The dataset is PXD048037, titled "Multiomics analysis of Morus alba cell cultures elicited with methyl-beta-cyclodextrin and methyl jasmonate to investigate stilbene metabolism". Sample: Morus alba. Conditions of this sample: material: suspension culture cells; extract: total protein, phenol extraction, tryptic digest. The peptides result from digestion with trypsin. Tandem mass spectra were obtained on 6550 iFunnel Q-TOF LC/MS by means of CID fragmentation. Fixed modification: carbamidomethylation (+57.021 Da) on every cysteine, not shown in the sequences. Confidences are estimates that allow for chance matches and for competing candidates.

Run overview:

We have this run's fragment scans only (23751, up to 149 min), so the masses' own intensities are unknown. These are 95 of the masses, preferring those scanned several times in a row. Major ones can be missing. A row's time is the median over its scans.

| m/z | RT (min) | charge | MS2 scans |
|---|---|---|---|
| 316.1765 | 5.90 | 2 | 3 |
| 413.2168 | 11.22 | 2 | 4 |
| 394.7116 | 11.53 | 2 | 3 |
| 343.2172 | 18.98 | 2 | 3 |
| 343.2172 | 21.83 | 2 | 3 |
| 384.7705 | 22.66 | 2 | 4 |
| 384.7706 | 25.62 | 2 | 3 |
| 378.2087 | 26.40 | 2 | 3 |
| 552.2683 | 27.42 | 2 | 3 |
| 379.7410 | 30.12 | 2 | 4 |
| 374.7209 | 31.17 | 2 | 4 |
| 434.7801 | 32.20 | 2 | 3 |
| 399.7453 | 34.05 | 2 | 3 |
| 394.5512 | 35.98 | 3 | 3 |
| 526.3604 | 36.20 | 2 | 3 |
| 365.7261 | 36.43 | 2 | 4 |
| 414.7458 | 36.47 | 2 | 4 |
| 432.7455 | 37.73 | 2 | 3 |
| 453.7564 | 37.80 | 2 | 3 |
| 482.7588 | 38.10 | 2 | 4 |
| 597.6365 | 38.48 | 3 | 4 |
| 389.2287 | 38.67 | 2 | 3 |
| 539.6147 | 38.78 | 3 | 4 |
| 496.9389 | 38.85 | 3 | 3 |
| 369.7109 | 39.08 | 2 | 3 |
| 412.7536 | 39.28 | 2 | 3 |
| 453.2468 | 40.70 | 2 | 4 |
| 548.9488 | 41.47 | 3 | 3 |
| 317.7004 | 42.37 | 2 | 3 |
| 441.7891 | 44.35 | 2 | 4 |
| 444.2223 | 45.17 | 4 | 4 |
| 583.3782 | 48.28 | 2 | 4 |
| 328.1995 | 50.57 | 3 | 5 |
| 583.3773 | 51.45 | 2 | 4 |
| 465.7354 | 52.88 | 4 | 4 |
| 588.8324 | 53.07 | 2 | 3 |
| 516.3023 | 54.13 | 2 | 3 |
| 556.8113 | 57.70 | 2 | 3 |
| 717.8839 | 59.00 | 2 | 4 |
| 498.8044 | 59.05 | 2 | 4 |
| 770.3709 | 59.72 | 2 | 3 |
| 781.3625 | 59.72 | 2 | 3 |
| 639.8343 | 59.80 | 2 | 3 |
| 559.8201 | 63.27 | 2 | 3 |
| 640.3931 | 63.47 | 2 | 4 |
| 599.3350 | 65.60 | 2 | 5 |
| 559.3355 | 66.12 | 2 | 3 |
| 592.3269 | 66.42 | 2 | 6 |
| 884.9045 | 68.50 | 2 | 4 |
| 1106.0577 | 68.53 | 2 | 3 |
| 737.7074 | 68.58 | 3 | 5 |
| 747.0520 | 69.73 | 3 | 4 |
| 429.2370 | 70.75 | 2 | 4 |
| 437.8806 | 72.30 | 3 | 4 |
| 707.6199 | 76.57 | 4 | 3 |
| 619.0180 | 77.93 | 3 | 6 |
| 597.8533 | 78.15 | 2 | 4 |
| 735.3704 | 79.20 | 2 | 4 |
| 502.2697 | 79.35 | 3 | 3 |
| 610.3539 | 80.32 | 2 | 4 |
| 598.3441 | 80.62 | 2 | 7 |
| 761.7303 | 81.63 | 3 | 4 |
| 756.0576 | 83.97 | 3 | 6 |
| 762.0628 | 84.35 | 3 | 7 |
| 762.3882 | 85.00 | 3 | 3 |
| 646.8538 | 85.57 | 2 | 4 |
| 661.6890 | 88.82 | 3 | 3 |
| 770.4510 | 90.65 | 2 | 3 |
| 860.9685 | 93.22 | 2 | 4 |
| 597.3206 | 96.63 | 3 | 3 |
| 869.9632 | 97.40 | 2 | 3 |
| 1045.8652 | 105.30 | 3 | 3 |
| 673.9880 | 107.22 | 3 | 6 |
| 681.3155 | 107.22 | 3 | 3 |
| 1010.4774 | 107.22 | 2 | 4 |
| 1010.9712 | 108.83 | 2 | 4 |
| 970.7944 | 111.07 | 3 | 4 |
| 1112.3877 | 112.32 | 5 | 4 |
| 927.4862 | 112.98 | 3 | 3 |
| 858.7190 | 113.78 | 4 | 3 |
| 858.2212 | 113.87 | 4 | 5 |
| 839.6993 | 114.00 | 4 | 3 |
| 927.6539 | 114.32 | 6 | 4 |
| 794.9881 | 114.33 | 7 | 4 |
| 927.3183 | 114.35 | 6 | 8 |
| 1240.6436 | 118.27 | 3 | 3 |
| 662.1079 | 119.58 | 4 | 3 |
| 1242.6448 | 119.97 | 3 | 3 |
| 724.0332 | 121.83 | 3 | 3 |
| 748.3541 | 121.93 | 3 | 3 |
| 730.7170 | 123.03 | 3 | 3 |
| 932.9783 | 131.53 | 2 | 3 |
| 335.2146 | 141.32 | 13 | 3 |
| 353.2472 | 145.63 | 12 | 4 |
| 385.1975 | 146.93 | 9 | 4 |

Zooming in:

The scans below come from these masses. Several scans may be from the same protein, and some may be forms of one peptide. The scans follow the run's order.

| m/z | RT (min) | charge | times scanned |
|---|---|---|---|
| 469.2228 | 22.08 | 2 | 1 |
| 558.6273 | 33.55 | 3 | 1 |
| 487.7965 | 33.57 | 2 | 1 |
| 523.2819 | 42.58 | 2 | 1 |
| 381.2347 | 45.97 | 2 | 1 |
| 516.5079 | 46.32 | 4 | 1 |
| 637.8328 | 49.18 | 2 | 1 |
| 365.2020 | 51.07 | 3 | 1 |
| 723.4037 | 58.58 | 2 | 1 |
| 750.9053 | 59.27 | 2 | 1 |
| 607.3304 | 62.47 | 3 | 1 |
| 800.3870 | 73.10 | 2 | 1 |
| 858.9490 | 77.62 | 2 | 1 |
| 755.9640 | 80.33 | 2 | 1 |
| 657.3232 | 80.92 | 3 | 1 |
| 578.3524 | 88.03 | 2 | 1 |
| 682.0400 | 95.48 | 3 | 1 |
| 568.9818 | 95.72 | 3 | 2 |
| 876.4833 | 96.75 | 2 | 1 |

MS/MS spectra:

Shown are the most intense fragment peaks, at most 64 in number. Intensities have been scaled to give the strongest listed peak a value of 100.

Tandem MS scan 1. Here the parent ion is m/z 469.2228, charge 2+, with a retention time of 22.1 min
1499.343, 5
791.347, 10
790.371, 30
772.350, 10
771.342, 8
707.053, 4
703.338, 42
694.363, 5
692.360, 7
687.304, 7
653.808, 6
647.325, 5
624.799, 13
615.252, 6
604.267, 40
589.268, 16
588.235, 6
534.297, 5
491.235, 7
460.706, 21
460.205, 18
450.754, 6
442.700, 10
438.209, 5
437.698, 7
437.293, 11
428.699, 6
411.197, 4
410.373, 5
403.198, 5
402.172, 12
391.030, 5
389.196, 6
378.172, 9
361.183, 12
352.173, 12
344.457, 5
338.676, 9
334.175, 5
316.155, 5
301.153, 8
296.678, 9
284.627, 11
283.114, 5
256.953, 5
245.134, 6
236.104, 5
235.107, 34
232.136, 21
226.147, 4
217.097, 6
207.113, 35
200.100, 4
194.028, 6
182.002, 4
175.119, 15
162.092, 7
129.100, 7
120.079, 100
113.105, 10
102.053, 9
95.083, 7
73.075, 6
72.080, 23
Ion assignments: imm F (120.079), y6 (703.338), y5 (604.267), a2 (207.113), b2 (235.107), y7 (790.371), imm V (72.080), y2 (232.136), parent-NH3++ (460.706), y1 (175.119), y3 (361.183), y6++ (352.173), y7-H2O (772.350), int(SVN) (301.153), b2-H2O (217.097), b3 (334.175)
Peptide: FSVNEEGR (99%)

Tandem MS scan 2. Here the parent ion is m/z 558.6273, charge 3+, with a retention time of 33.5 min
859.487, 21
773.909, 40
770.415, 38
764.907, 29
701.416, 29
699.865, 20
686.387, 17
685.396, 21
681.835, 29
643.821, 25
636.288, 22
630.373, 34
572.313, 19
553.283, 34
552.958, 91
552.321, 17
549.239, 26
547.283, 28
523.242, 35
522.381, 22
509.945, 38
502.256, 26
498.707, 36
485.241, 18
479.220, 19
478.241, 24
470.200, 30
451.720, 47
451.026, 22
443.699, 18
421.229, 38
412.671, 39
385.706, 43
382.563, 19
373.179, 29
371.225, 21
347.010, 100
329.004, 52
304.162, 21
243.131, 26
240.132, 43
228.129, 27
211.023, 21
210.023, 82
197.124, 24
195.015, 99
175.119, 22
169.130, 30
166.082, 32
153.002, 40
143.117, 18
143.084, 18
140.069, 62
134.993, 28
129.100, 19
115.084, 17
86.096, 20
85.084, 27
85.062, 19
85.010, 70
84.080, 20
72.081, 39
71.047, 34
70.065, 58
Ion assignments: parent-NH3+++ (552.958), b8++ (451.720), b2-H2O (240.132), y6 (630.373), y7 (701.416), y3-H2O (371.225), y9 (859.487), imm K-NH3 (84.080), imm L/I (86.096), b14++ (699.865), y1-H2O (129.100)
Peptide: KEENKDASAAAGLLEK (90%)

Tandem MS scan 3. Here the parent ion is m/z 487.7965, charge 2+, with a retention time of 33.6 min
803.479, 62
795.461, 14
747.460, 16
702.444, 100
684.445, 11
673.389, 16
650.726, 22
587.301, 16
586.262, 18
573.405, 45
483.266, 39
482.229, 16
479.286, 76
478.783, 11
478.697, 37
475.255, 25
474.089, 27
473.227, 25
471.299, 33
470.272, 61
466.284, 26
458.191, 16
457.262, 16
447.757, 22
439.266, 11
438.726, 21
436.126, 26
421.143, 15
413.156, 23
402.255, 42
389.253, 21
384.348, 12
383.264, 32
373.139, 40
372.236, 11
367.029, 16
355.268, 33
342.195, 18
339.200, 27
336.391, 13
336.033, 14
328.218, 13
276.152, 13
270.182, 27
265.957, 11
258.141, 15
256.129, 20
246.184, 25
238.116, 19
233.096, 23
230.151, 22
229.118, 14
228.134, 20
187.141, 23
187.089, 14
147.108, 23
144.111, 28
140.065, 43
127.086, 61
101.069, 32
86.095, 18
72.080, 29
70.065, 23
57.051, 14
Ion assignments: -
Peptide: no reliable match

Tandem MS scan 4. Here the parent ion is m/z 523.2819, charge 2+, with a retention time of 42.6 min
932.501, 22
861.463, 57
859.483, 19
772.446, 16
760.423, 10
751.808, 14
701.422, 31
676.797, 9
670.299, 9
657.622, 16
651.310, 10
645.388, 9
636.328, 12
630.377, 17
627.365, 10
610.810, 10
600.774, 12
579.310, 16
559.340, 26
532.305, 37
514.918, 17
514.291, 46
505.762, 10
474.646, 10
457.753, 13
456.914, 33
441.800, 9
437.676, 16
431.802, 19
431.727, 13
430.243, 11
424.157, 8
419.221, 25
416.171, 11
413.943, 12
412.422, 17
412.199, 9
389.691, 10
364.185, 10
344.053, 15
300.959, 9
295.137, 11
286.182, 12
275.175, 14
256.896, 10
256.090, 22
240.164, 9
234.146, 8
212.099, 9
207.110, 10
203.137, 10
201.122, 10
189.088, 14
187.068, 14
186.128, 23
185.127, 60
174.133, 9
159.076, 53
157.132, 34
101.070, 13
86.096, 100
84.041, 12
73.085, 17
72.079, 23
Compared with scan 2, this peptide measures about 628.31 Da lighter. The peaks in common include scan 2's y6, y7 and y9.
Ion assignments: imm L/I (86.096), a2 (159.076), y7 (701.422), y5 (559.340), b3-H2O (256.090), y9 (859.483), y6 (630.377), y8 (772.446), b2 (187.068), b5 (416.171), y9++ (430.243)
Peptide: DASAAAGLLEK (99%)

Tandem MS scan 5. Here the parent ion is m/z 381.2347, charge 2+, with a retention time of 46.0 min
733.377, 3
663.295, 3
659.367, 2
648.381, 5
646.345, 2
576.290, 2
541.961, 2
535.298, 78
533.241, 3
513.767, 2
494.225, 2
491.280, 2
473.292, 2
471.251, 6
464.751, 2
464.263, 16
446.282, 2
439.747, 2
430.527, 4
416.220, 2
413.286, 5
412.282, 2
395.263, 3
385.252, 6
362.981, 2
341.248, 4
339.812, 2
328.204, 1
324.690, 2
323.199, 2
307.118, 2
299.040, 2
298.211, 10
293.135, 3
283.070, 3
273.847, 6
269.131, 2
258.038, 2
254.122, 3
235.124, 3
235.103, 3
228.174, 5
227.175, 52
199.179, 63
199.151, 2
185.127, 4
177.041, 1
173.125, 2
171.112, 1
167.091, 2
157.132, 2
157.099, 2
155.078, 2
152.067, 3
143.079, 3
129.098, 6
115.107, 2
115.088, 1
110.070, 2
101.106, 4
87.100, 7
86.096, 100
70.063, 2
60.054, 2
Ion assignments: imm L/I (86.096), y5 (535.298), a2 (199.179), b2 (227.175), y4 (464.263), b3 (298.211), imm L/I M+1 (87.100), y6 (648.381), int(LA) (185.127), int(AA) (143.079), y6++ (324.690), int(LA-CO) (157.132)
Peptide: LLAAAFR (45%)

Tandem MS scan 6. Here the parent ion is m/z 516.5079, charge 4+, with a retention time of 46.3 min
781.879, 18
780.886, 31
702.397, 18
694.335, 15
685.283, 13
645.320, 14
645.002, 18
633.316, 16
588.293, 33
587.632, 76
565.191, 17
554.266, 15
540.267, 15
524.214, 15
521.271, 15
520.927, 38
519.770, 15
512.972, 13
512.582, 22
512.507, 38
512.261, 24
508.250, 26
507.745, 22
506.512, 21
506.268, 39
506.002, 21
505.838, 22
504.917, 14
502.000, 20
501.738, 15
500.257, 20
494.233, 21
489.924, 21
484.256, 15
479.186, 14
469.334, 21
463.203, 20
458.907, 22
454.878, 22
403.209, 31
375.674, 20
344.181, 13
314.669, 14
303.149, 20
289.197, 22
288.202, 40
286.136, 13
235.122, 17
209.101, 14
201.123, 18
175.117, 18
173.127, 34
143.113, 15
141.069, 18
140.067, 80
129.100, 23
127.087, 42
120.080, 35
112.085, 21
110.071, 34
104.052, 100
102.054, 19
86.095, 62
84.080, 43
Ion assignments: -
Peptide: unidentified

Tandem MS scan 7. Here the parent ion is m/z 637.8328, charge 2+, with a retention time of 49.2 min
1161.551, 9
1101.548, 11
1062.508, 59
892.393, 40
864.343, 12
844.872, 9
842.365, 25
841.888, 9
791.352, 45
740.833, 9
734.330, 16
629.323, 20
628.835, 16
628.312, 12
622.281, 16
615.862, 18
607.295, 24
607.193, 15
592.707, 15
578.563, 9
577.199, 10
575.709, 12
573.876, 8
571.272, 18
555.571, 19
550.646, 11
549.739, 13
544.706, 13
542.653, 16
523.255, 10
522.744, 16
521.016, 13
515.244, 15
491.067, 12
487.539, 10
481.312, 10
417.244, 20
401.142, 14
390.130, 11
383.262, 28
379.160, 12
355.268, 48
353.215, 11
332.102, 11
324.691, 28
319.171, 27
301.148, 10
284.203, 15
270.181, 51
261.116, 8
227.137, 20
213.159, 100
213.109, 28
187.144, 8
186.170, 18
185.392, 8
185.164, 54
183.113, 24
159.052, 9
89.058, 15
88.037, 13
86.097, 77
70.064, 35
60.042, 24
Ion assignments: b2 (213.159), imm L/I (86.097), y10 (1062.508), a2 (185.164), b3 (270.181), a4 (355.268), y7 (791.352), y8 (892.393), b4 (383.262), y3 (417.244), parent-NH3++ (629.323), a2 M+1 (186.170), y10-H2O++ (522.744), y6 (734.330), parent-H2O++ (628.835), y4-NH3 (515.244), y11 (1161.551)
Peptide: LVGLTGDSDEIR (99%)

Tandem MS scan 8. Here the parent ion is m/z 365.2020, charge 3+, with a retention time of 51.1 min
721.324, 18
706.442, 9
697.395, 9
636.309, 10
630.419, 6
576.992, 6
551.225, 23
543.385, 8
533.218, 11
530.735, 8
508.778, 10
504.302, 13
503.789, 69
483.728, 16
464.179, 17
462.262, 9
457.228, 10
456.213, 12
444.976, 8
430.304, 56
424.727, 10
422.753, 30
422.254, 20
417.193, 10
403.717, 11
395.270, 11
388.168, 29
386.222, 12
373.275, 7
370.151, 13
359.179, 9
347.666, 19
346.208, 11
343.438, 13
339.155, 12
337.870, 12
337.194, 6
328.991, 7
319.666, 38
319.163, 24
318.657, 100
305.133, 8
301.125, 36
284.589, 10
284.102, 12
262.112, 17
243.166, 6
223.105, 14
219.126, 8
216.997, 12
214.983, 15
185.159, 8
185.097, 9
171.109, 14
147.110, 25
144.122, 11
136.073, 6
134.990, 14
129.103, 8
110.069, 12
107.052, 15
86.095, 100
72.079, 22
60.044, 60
Ion assignments: imm L/I (86.095), y8++ (503.789), a1 (60.044), y4 (430.304), b3 (388.168), b4 (551.225), y7++ (422.254), b6 (721.324), a2 (223.105), b3-H2O (370.151), imm H (110.069), b4-H2O (533.218), y6 (706.442), y1-H2O (129.103), y5 (543.385), y3 (373.275), imm Y (136.073), y2-NH3 (243.166)
Peptide: SYHYIGLLK (90%)

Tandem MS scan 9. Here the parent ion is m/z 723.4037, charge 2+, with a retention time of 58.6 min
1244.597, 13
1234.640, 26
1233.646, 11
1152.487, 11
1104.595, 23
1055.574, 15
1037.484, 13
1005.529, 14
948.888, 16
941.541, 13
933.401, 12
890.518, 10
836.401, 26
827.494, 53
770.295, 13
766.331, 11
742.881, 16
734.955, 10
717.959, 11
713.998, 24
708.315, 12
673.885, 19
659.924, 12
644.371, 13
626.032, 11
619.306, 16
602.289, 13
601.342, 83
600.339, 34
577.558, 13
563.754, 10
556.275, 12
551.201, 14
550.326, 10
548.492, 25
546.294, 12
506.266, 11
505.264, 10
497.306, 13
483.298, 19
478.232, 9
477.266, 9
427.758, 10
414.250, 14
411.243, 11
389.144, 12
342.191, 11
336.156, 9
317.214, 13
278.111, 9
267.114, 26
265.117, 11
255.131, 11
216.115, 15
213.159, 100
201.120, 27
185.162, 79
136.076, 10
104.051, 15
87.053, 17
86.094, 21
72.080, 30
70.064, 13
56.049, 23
Ion assignments: b2 (213.159), a2 (185.162), y9 (827.494), imm V (72.080), y11 (1104.595), imm L/I (86.094), b5 (619.306), y9++ (414.250), y3 (317.214), imm P (70.064), y10 (941.541), y12 (1233.646), imm Y (136.076), b4 (505.264), a4 (477.266)
Peptide: VIEYNPGVSAVGIK (90%)

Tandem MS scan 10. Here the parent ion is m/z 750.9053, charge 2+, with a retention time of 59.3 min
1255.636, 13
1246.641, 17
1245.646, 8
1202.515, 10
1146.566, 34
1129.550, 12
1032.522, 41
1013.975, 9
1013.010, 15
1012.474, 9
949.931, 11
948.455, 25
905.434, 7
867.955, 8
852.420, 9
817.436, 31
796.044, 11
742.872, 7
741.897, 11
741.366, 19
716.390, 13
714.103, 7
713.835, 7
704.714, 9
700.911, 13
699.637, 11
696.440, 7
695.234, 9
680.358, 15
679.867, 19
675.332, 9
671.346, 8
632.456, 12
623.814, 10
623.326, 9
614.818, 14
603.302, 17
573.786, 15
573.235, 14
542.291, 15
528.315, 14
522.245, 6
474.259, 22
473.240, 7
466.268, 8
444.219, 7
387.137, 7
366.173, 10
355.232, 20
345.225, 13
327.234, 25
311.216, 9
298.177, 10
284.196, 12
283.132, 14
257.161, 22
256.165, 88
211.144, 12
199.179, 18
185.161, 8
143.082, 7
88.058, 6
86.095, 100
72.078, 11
Ion assignments: imm L/I (86.095), b3 (256.165), y9 (1032.522), y10 (1146.566), y7 (817.436), y4 (474.259), b4 (355.232), y12++ (679.867), y5 (603.302), y10++ (573.786), y11-NH3++ (614.818), y3 (345.225), b12 (1255.636), y6 (716.390), y10-NH3 (1129.550), int(AIV) (284.196), imm V (72.078), parent-H2O++ (741.897), y11++ (623.326), y11 (1245.646), y12-NH3++ (671.346), b2 (143.082)
Peptide: AAIVNSQTLEEVAR (99%)

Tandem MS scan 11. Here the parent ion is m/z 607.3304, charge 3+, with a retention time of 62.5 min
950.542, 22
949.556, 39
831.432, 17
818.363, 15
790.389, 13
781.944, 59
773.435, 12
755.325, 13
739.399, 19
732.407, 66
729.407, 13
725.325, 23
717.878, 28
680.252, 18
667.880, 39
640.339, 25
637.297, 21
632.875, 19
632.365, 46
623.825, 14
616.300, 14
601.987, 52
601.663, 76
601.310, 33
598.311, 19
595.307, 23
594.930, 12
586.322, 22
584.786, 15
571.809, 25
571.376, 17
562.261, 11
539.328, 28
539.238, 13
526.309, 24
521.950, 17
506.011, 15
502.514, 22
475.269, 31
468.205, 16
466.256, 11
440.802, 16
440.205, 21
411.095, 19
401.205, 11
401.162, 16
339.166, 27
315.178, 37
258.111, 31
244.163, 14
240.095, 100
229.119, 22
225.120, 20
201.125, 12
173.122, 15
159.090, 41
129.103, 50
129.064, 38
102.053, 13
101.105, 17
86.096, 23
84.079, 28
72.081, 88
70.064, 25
Ion assignments: b2-H2O (240.095), imm V (72.081), parent-NH3+++ (601.663), y13++ (732.407), y14++ (781.944), y1-H2O (129.103), y11++ (632.365), imm W (159.090), y9 (949.556), y12++ (667.880), y9++ (475.269), b2 (258.111), y10++ (539.328), b3-H2O (339.166), y6 (640.339), imm P (70.064), b6-H2O (725.325), imm L/I (86.096), int(VE) (229.119), y7 (739.399), b4-H2O (468.205), b5-H2O (539.238), a1 (102.053), y2-NH3 (201.125), y14-NH3++ (773.435)
Peptide: EQVEAWKPIVDAVHAK (99%)

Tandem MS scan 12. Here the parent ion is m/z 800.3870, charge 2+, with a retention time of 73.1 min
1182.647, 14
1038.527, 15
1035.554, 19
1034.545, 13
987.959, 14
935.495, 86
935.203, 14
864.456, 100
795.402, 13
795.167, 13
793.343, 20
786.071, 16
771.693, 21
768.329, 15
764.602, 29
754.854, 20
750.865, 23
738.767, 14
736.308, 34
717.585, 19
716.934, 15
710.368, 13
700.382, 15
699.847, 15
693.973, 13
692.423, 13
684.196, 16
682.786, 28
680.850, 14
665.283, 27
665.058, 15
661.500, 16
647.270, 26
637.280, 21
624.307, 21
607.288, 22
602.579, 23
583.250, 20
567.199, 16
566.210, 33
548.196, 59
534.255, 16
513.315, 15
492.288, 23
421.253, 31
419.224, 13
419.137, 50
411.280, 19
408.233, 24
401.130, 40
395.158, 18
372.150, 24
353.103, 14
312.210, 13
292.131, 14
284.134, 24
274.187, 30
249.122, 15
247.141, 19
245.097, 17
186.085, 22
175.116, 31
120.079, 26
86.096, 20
Ion assignments: y8 (864.456), y9 (935.495), b5-H2O (548.196), b4 (419.137), b4-H2O (401.130), b7 (736.308), b5 (566.210), y1 (175.116), y3 (421.253), y2 (274.187), b6 (665.283), imm F (120.079), b6-H2O (647.270), y4 (492.288), a6 (637.280), b8 (793.343), imm L/I (86.096), y6 (692.423), y10 (1034.545)
Peptide: SDSEFVAGDSLAFVR (99%)

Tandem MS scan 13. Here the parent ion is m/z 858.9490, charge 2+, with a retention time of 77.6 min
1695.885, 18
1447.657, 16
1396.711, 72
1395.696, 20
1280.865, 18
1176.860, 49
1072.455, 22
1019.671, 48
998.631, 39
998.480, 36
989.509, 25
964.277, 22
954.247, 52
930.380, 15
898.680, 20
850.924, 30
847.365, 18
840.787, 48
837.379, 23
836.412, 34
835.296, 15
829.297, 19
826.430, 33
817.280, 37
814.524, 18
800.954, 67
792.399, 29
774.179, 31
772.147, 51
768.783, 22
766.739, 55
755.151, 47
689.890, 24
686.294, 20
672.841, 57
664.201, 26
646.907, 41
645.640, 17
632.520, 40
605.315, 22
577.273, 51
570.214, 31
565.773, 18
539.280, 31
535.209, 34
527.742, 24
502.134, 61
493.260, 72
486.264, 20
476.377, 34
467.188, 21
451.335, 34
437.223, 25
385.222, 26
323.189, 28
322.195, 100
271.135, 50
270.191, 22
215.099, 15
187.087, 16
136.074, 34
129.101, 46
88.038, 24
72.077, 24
Ion assignments: -
Peptide: unidentified

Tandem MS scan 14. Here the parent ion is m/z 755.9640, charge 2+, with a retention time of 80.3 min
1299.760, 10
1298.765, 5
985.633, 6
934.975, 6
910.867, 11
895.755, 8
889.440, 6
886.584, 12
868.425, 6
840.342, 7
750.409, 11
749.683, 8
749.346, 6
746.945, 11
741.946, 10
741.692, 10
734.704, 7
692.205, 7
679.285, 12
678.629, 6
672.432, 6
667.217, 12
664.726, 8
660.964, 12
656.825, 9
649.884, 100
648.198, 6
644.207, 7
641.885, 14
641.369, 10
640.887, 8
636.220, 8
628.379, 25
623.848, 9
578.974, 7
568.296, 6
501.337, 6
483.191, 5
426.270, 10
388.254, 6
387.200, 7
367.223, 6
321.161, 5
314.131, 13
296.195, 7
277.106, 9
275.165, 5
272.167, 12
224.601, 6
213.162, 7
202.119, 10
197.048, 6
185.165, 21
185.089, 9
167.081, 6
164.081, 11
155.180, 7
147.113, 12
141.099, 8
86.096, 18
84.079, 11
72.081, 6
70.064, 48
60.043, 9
Ion assignments: y11++ (649.884), imm P (70.064), a2 (185.165), imm L/I (86.096), int(PSE) (314.131), y1 (147.113), parent-H2O++ (746.945), y11-NH3++ (641.369), int(PS) (185.089), y11-H2O++ (640.887), b2 (213.162), y8 (985.633), y3 (388.254), imm V (72.081), int(PS-H2O) (167.081), y5 (672.432), y4 (501.337), y11 (1298.765)
Peptide: IVPSEVTIK[Carbamyl]LLQK (90%)

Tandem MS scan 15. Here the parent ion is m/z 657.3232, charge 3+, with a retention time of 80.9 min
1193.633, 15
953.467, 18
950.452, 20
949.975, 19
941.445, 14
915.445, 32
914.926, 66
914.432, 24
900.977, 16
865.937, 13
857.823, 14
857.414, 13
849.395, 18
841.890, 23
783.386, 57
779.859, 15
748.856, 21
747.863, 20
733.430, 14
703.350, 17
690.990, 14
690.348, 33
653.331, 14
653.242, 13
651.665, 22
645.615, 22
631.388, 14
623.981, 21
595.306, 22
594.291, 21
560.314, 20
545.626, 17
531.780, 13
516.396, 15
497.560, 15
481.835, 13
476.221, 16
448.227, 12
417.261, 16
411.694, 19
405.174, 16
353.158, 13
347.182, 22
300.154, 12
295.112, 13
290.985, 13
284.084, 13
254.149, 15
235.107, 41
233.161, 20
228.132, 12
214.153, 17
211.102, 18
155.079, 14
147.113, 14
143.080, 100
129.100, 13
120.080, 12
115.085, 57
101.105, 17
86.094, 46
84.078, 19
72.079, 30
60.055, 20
Ion assignments: b2 (143.080), y13++ (783.386), a2 (115.085), imm L/I (86.094), y11++ (690.348), y15++ (914.432), y4 (595.306), y12++ (747.863), imm K (101.105), b4 (405.174), b5 (476.221), y9 (1193.633), y10-NH3++ (653.331), y16-NH3++ (941.445), y8-H2O++ (531.780), y3 (448.227), int(GEL) (300.154), imm F (120.080)
Peptide: AADFADGELKDELFCIR (60%)

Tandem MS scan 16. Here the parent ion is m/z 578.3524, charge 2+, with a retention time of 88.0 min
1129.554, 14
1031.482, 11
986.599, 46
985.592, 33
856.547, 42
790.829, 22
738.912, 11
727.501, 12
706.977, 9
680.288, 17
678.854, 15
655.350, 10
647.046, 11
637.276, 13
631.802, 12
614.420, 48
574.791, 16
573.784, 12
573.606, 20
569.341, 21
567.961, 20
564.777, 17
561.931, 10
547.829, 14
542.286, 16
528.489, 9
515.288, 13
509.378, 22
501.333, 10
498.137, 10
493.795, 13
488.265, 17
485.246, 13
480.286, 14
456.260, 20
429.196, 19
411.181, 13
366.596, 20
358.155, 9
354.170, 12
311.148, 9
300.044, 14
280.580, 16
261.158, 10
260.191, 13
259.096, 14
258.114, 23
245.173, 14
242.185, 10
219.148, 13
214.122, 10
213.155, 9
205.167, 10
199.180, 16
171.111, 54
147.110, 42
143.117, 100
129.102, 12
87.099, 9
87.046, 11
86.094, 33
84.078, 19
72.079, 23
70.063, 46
Ion assignments: a2 (143.117), b2 (171.111), y6 (614.420), y1 (147.110), y8 (856.547), imm L/I (86.094), y9 (985.592), imm V (72.079), parent-H2O++ (569.341), b4 (429.196), b5 (542.286), b4-H2O (411.181), y1-H2O (129.102), y7 (727.501), y5 (501.333), b6 (655.350)
Peptide: AVEELLALIGK (98%)

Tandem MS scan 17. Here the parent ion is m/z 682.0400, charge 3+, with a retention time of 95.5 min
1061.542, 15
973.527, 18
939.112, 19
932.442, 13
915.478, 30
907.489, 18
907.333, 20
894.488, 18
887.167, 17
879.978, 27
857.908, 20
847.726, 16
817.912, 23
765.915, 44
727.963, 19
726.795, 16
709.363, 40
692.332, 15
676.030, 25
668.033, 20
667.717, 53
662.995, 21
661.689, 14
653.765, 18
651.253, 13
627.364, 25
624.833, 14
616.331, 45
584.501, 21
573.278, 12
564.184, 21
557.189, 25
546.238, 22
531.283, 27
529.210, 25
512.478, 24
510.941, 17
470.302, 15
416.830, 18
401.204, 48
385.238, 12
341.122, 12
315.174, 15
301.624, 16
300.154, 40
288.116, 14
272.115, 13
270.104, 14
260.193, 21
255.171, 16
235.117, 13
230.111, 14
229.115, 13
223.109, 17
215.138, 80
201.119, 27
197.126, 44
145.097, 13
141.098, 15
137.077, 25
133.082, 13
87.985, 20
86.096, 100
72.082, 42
Ion assignments: imm L/I (86.096), b2 (215.138), b4 (401.204), y10++ (616.331), y12++ (765.915), b2-H2O (197.126), int(ADL) (300.154), y11++ (709.363), y15++ (915.478), y14++ (879.978), b6 (627.364), parent-H2O+++ (676.030), int(TAD) (288.116)
Peptide: LTADLIWKSPHFFNAIK[Carbamyl] (80%); else LTADLIWK[Carbamyl]SPHFFNAIK (10%)
Localization is not certain.

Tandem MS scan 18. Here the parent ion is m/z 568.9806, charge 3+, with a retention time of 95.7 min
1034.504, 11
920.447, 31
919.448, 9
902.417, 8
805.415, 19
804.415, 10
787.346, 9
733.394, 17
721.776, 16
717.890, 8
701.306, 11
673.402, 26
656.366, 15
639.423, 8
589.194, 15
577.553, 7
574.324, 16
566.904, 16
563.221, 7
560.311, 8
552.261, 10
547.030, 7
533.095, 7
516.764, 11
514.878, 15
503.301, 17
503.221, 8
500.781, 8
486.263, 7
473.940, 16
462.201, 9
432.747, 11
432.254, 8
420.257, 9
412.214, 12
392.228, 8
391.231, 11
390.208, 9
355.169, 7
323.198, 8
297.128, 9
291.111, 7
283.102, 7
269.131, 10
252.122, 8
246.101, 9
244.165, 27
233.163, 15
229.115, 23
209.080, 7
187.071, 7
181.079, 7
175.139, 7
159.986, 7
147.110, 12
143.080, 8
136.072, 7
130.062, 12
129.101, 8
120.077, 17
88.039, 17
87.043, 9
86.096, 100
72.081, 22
Ion assignments: imm L/I (86.096), y6 (673.402), imm V (72.081), b6 (805.415), y4 (503.301), y6-NH3 (656.366), b8++ (516.764), b7 (919.448), y3 (390.208), y5 (560.311), b7-NH3 (902.417), y4-NH3 (486.263)
Peptide: CFVKNRNLIGISQR (90%)

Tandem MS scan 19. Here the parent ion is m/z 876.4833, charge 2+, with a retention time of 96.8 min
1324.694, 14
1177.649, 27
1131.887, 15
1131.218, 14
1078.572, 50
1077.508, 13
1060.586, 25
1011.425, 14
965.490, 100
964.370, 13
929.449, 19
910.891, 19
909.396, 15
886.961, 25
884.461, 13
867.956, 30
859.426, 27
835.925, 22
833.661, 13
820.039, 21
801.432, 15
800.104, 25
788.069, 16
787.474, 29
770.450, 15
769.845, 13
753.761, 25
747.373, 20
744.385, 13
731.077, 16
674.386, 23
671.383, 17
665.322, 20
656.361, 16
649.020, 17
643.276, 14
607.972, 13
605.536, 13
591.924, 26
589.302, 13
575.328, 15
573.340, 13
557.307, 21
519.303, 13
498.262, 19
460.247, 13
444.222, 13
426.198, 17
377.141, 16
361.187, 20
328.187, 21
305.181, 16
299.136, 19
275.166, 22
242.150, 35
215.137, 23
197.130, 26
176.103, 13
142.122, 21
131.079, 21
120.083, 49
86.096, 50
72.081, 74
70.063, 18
Ion assignments: y9 (965.490), imm V (72.081), y10 (1078.572), imm L/I (86.096), imm F (120.083), parent-NH3++ (867.956), b7 (787.474), y11 (1177.649), b2-H2O (197.130), y10-H2O (1060.586), b6 (674.386), b2 (215.137), b5-H2O (557.307), int(VNF) (361.187), imm P (70.063), y3 (305.181), b7-NH3 (770.450), b5 (575.328), y12 (1324.694)
Peptide: LTVNFVLPYASELSAK (90%)

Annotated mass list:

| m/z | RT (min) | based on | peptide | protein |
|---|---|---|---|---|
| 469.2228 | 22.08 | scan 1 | FSVNEEGR | RRM domain-containing protein (W9R5T2) |
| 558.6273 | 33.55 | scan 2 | KEENKDASAAAGLLEK | Ran-binding protein 1-b-like protein (W9RUR3) |
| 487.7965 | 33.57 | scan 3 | unlabelled | - |
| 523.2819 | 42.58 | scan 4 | DASAAAGLLEK | Ran-binding protein 1-b-like protein (W9RUR3) |
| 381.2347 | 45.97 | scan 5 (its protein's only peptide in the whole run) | LLAAAFR (only a guess) | Altered inheritance of mitochondria protein 32 (W9SPZ8), if the peptide is right (rests on one peptide) |
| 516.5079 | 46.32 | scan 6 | unlabelled | - |
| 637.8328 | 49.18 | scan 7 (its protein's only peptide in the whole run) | LVGLTGDSDEIR | Protein SCO1-1-like protein (W9RMZ7) (rests on one peptide) |
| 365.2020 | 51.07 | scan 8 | SYHYIGLLK | Eukaryotic translation initiation factor 3 subunit J (W9R339) |
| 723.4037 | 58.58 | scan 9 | VIEYNPGVSAVGIK | 3-hydroxyacyl-[acyl-carrier-protein] dehydratase (W9QTJ4) |
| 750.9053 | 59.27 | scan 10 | AAIVNSQTLEEVAR | U2 small nuclear ribonucleoprotein A (W9S9M5) |
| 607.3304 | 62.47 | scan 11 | EQVEAWKPIVDAVHAK | Putative 12-oxophytodienoate reductase 11 (W9S0R4) |
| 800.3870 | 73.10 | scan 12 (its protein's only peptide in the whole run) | SDSEFVAGDSLAFVR | Acid phosphatase 1 (W9S6E0) (rests on one peptide) |
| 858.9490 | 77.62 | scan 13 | unlabelled | - |
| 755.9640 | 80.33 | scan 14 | IVPSEVTIK[Carbamyl]LLQK | UMP-CMP kinase (W9RFW9) |
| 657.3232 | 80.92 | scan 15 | AADFADGELKDELFCIR (uncertain) | Ran-binding protein 1-b-like protein (W9RUR3), if the peptide is right |
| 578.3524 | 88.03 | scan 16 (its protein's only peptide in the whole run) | AVEELLALIGK | Cytochrome P450 93A1 (W9SVJ3) (rests on one peptide) |
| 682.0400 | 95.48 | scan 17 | LTADLIWKSPHFFNAIK[Carbamyl] (site uncertain) | U2 small nuclear ribonucleoprotein A (W9S9M5) |
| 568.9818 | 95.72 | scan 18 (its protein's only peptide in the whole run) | CFVKNRNLIGISQR | Cell division cycle protein 123-like protein (W9S4P3) (rests on one peptide) |
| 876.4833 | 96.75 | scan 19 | LTVNFVLPYASELSAK | ATP synthase subunit delta', mitochondrial (W9QU14) |

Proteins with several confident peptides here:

- Scans 2 and 4: 2 peptides of Ran-binding protein 1-b-like protein (L484_007590, W9RUR3, Morus notabilis). These scans cover residues 161-176 of its 222 residues. Scan 15 may belong here too.
- Scans 10 and 17: 2 peptides of U2 small nuclear ribonucleoprotein A (L484_004697, W9S9M5, Morus notabilis). These scans cover residues 4-20 and 215-228 of its 315 residues.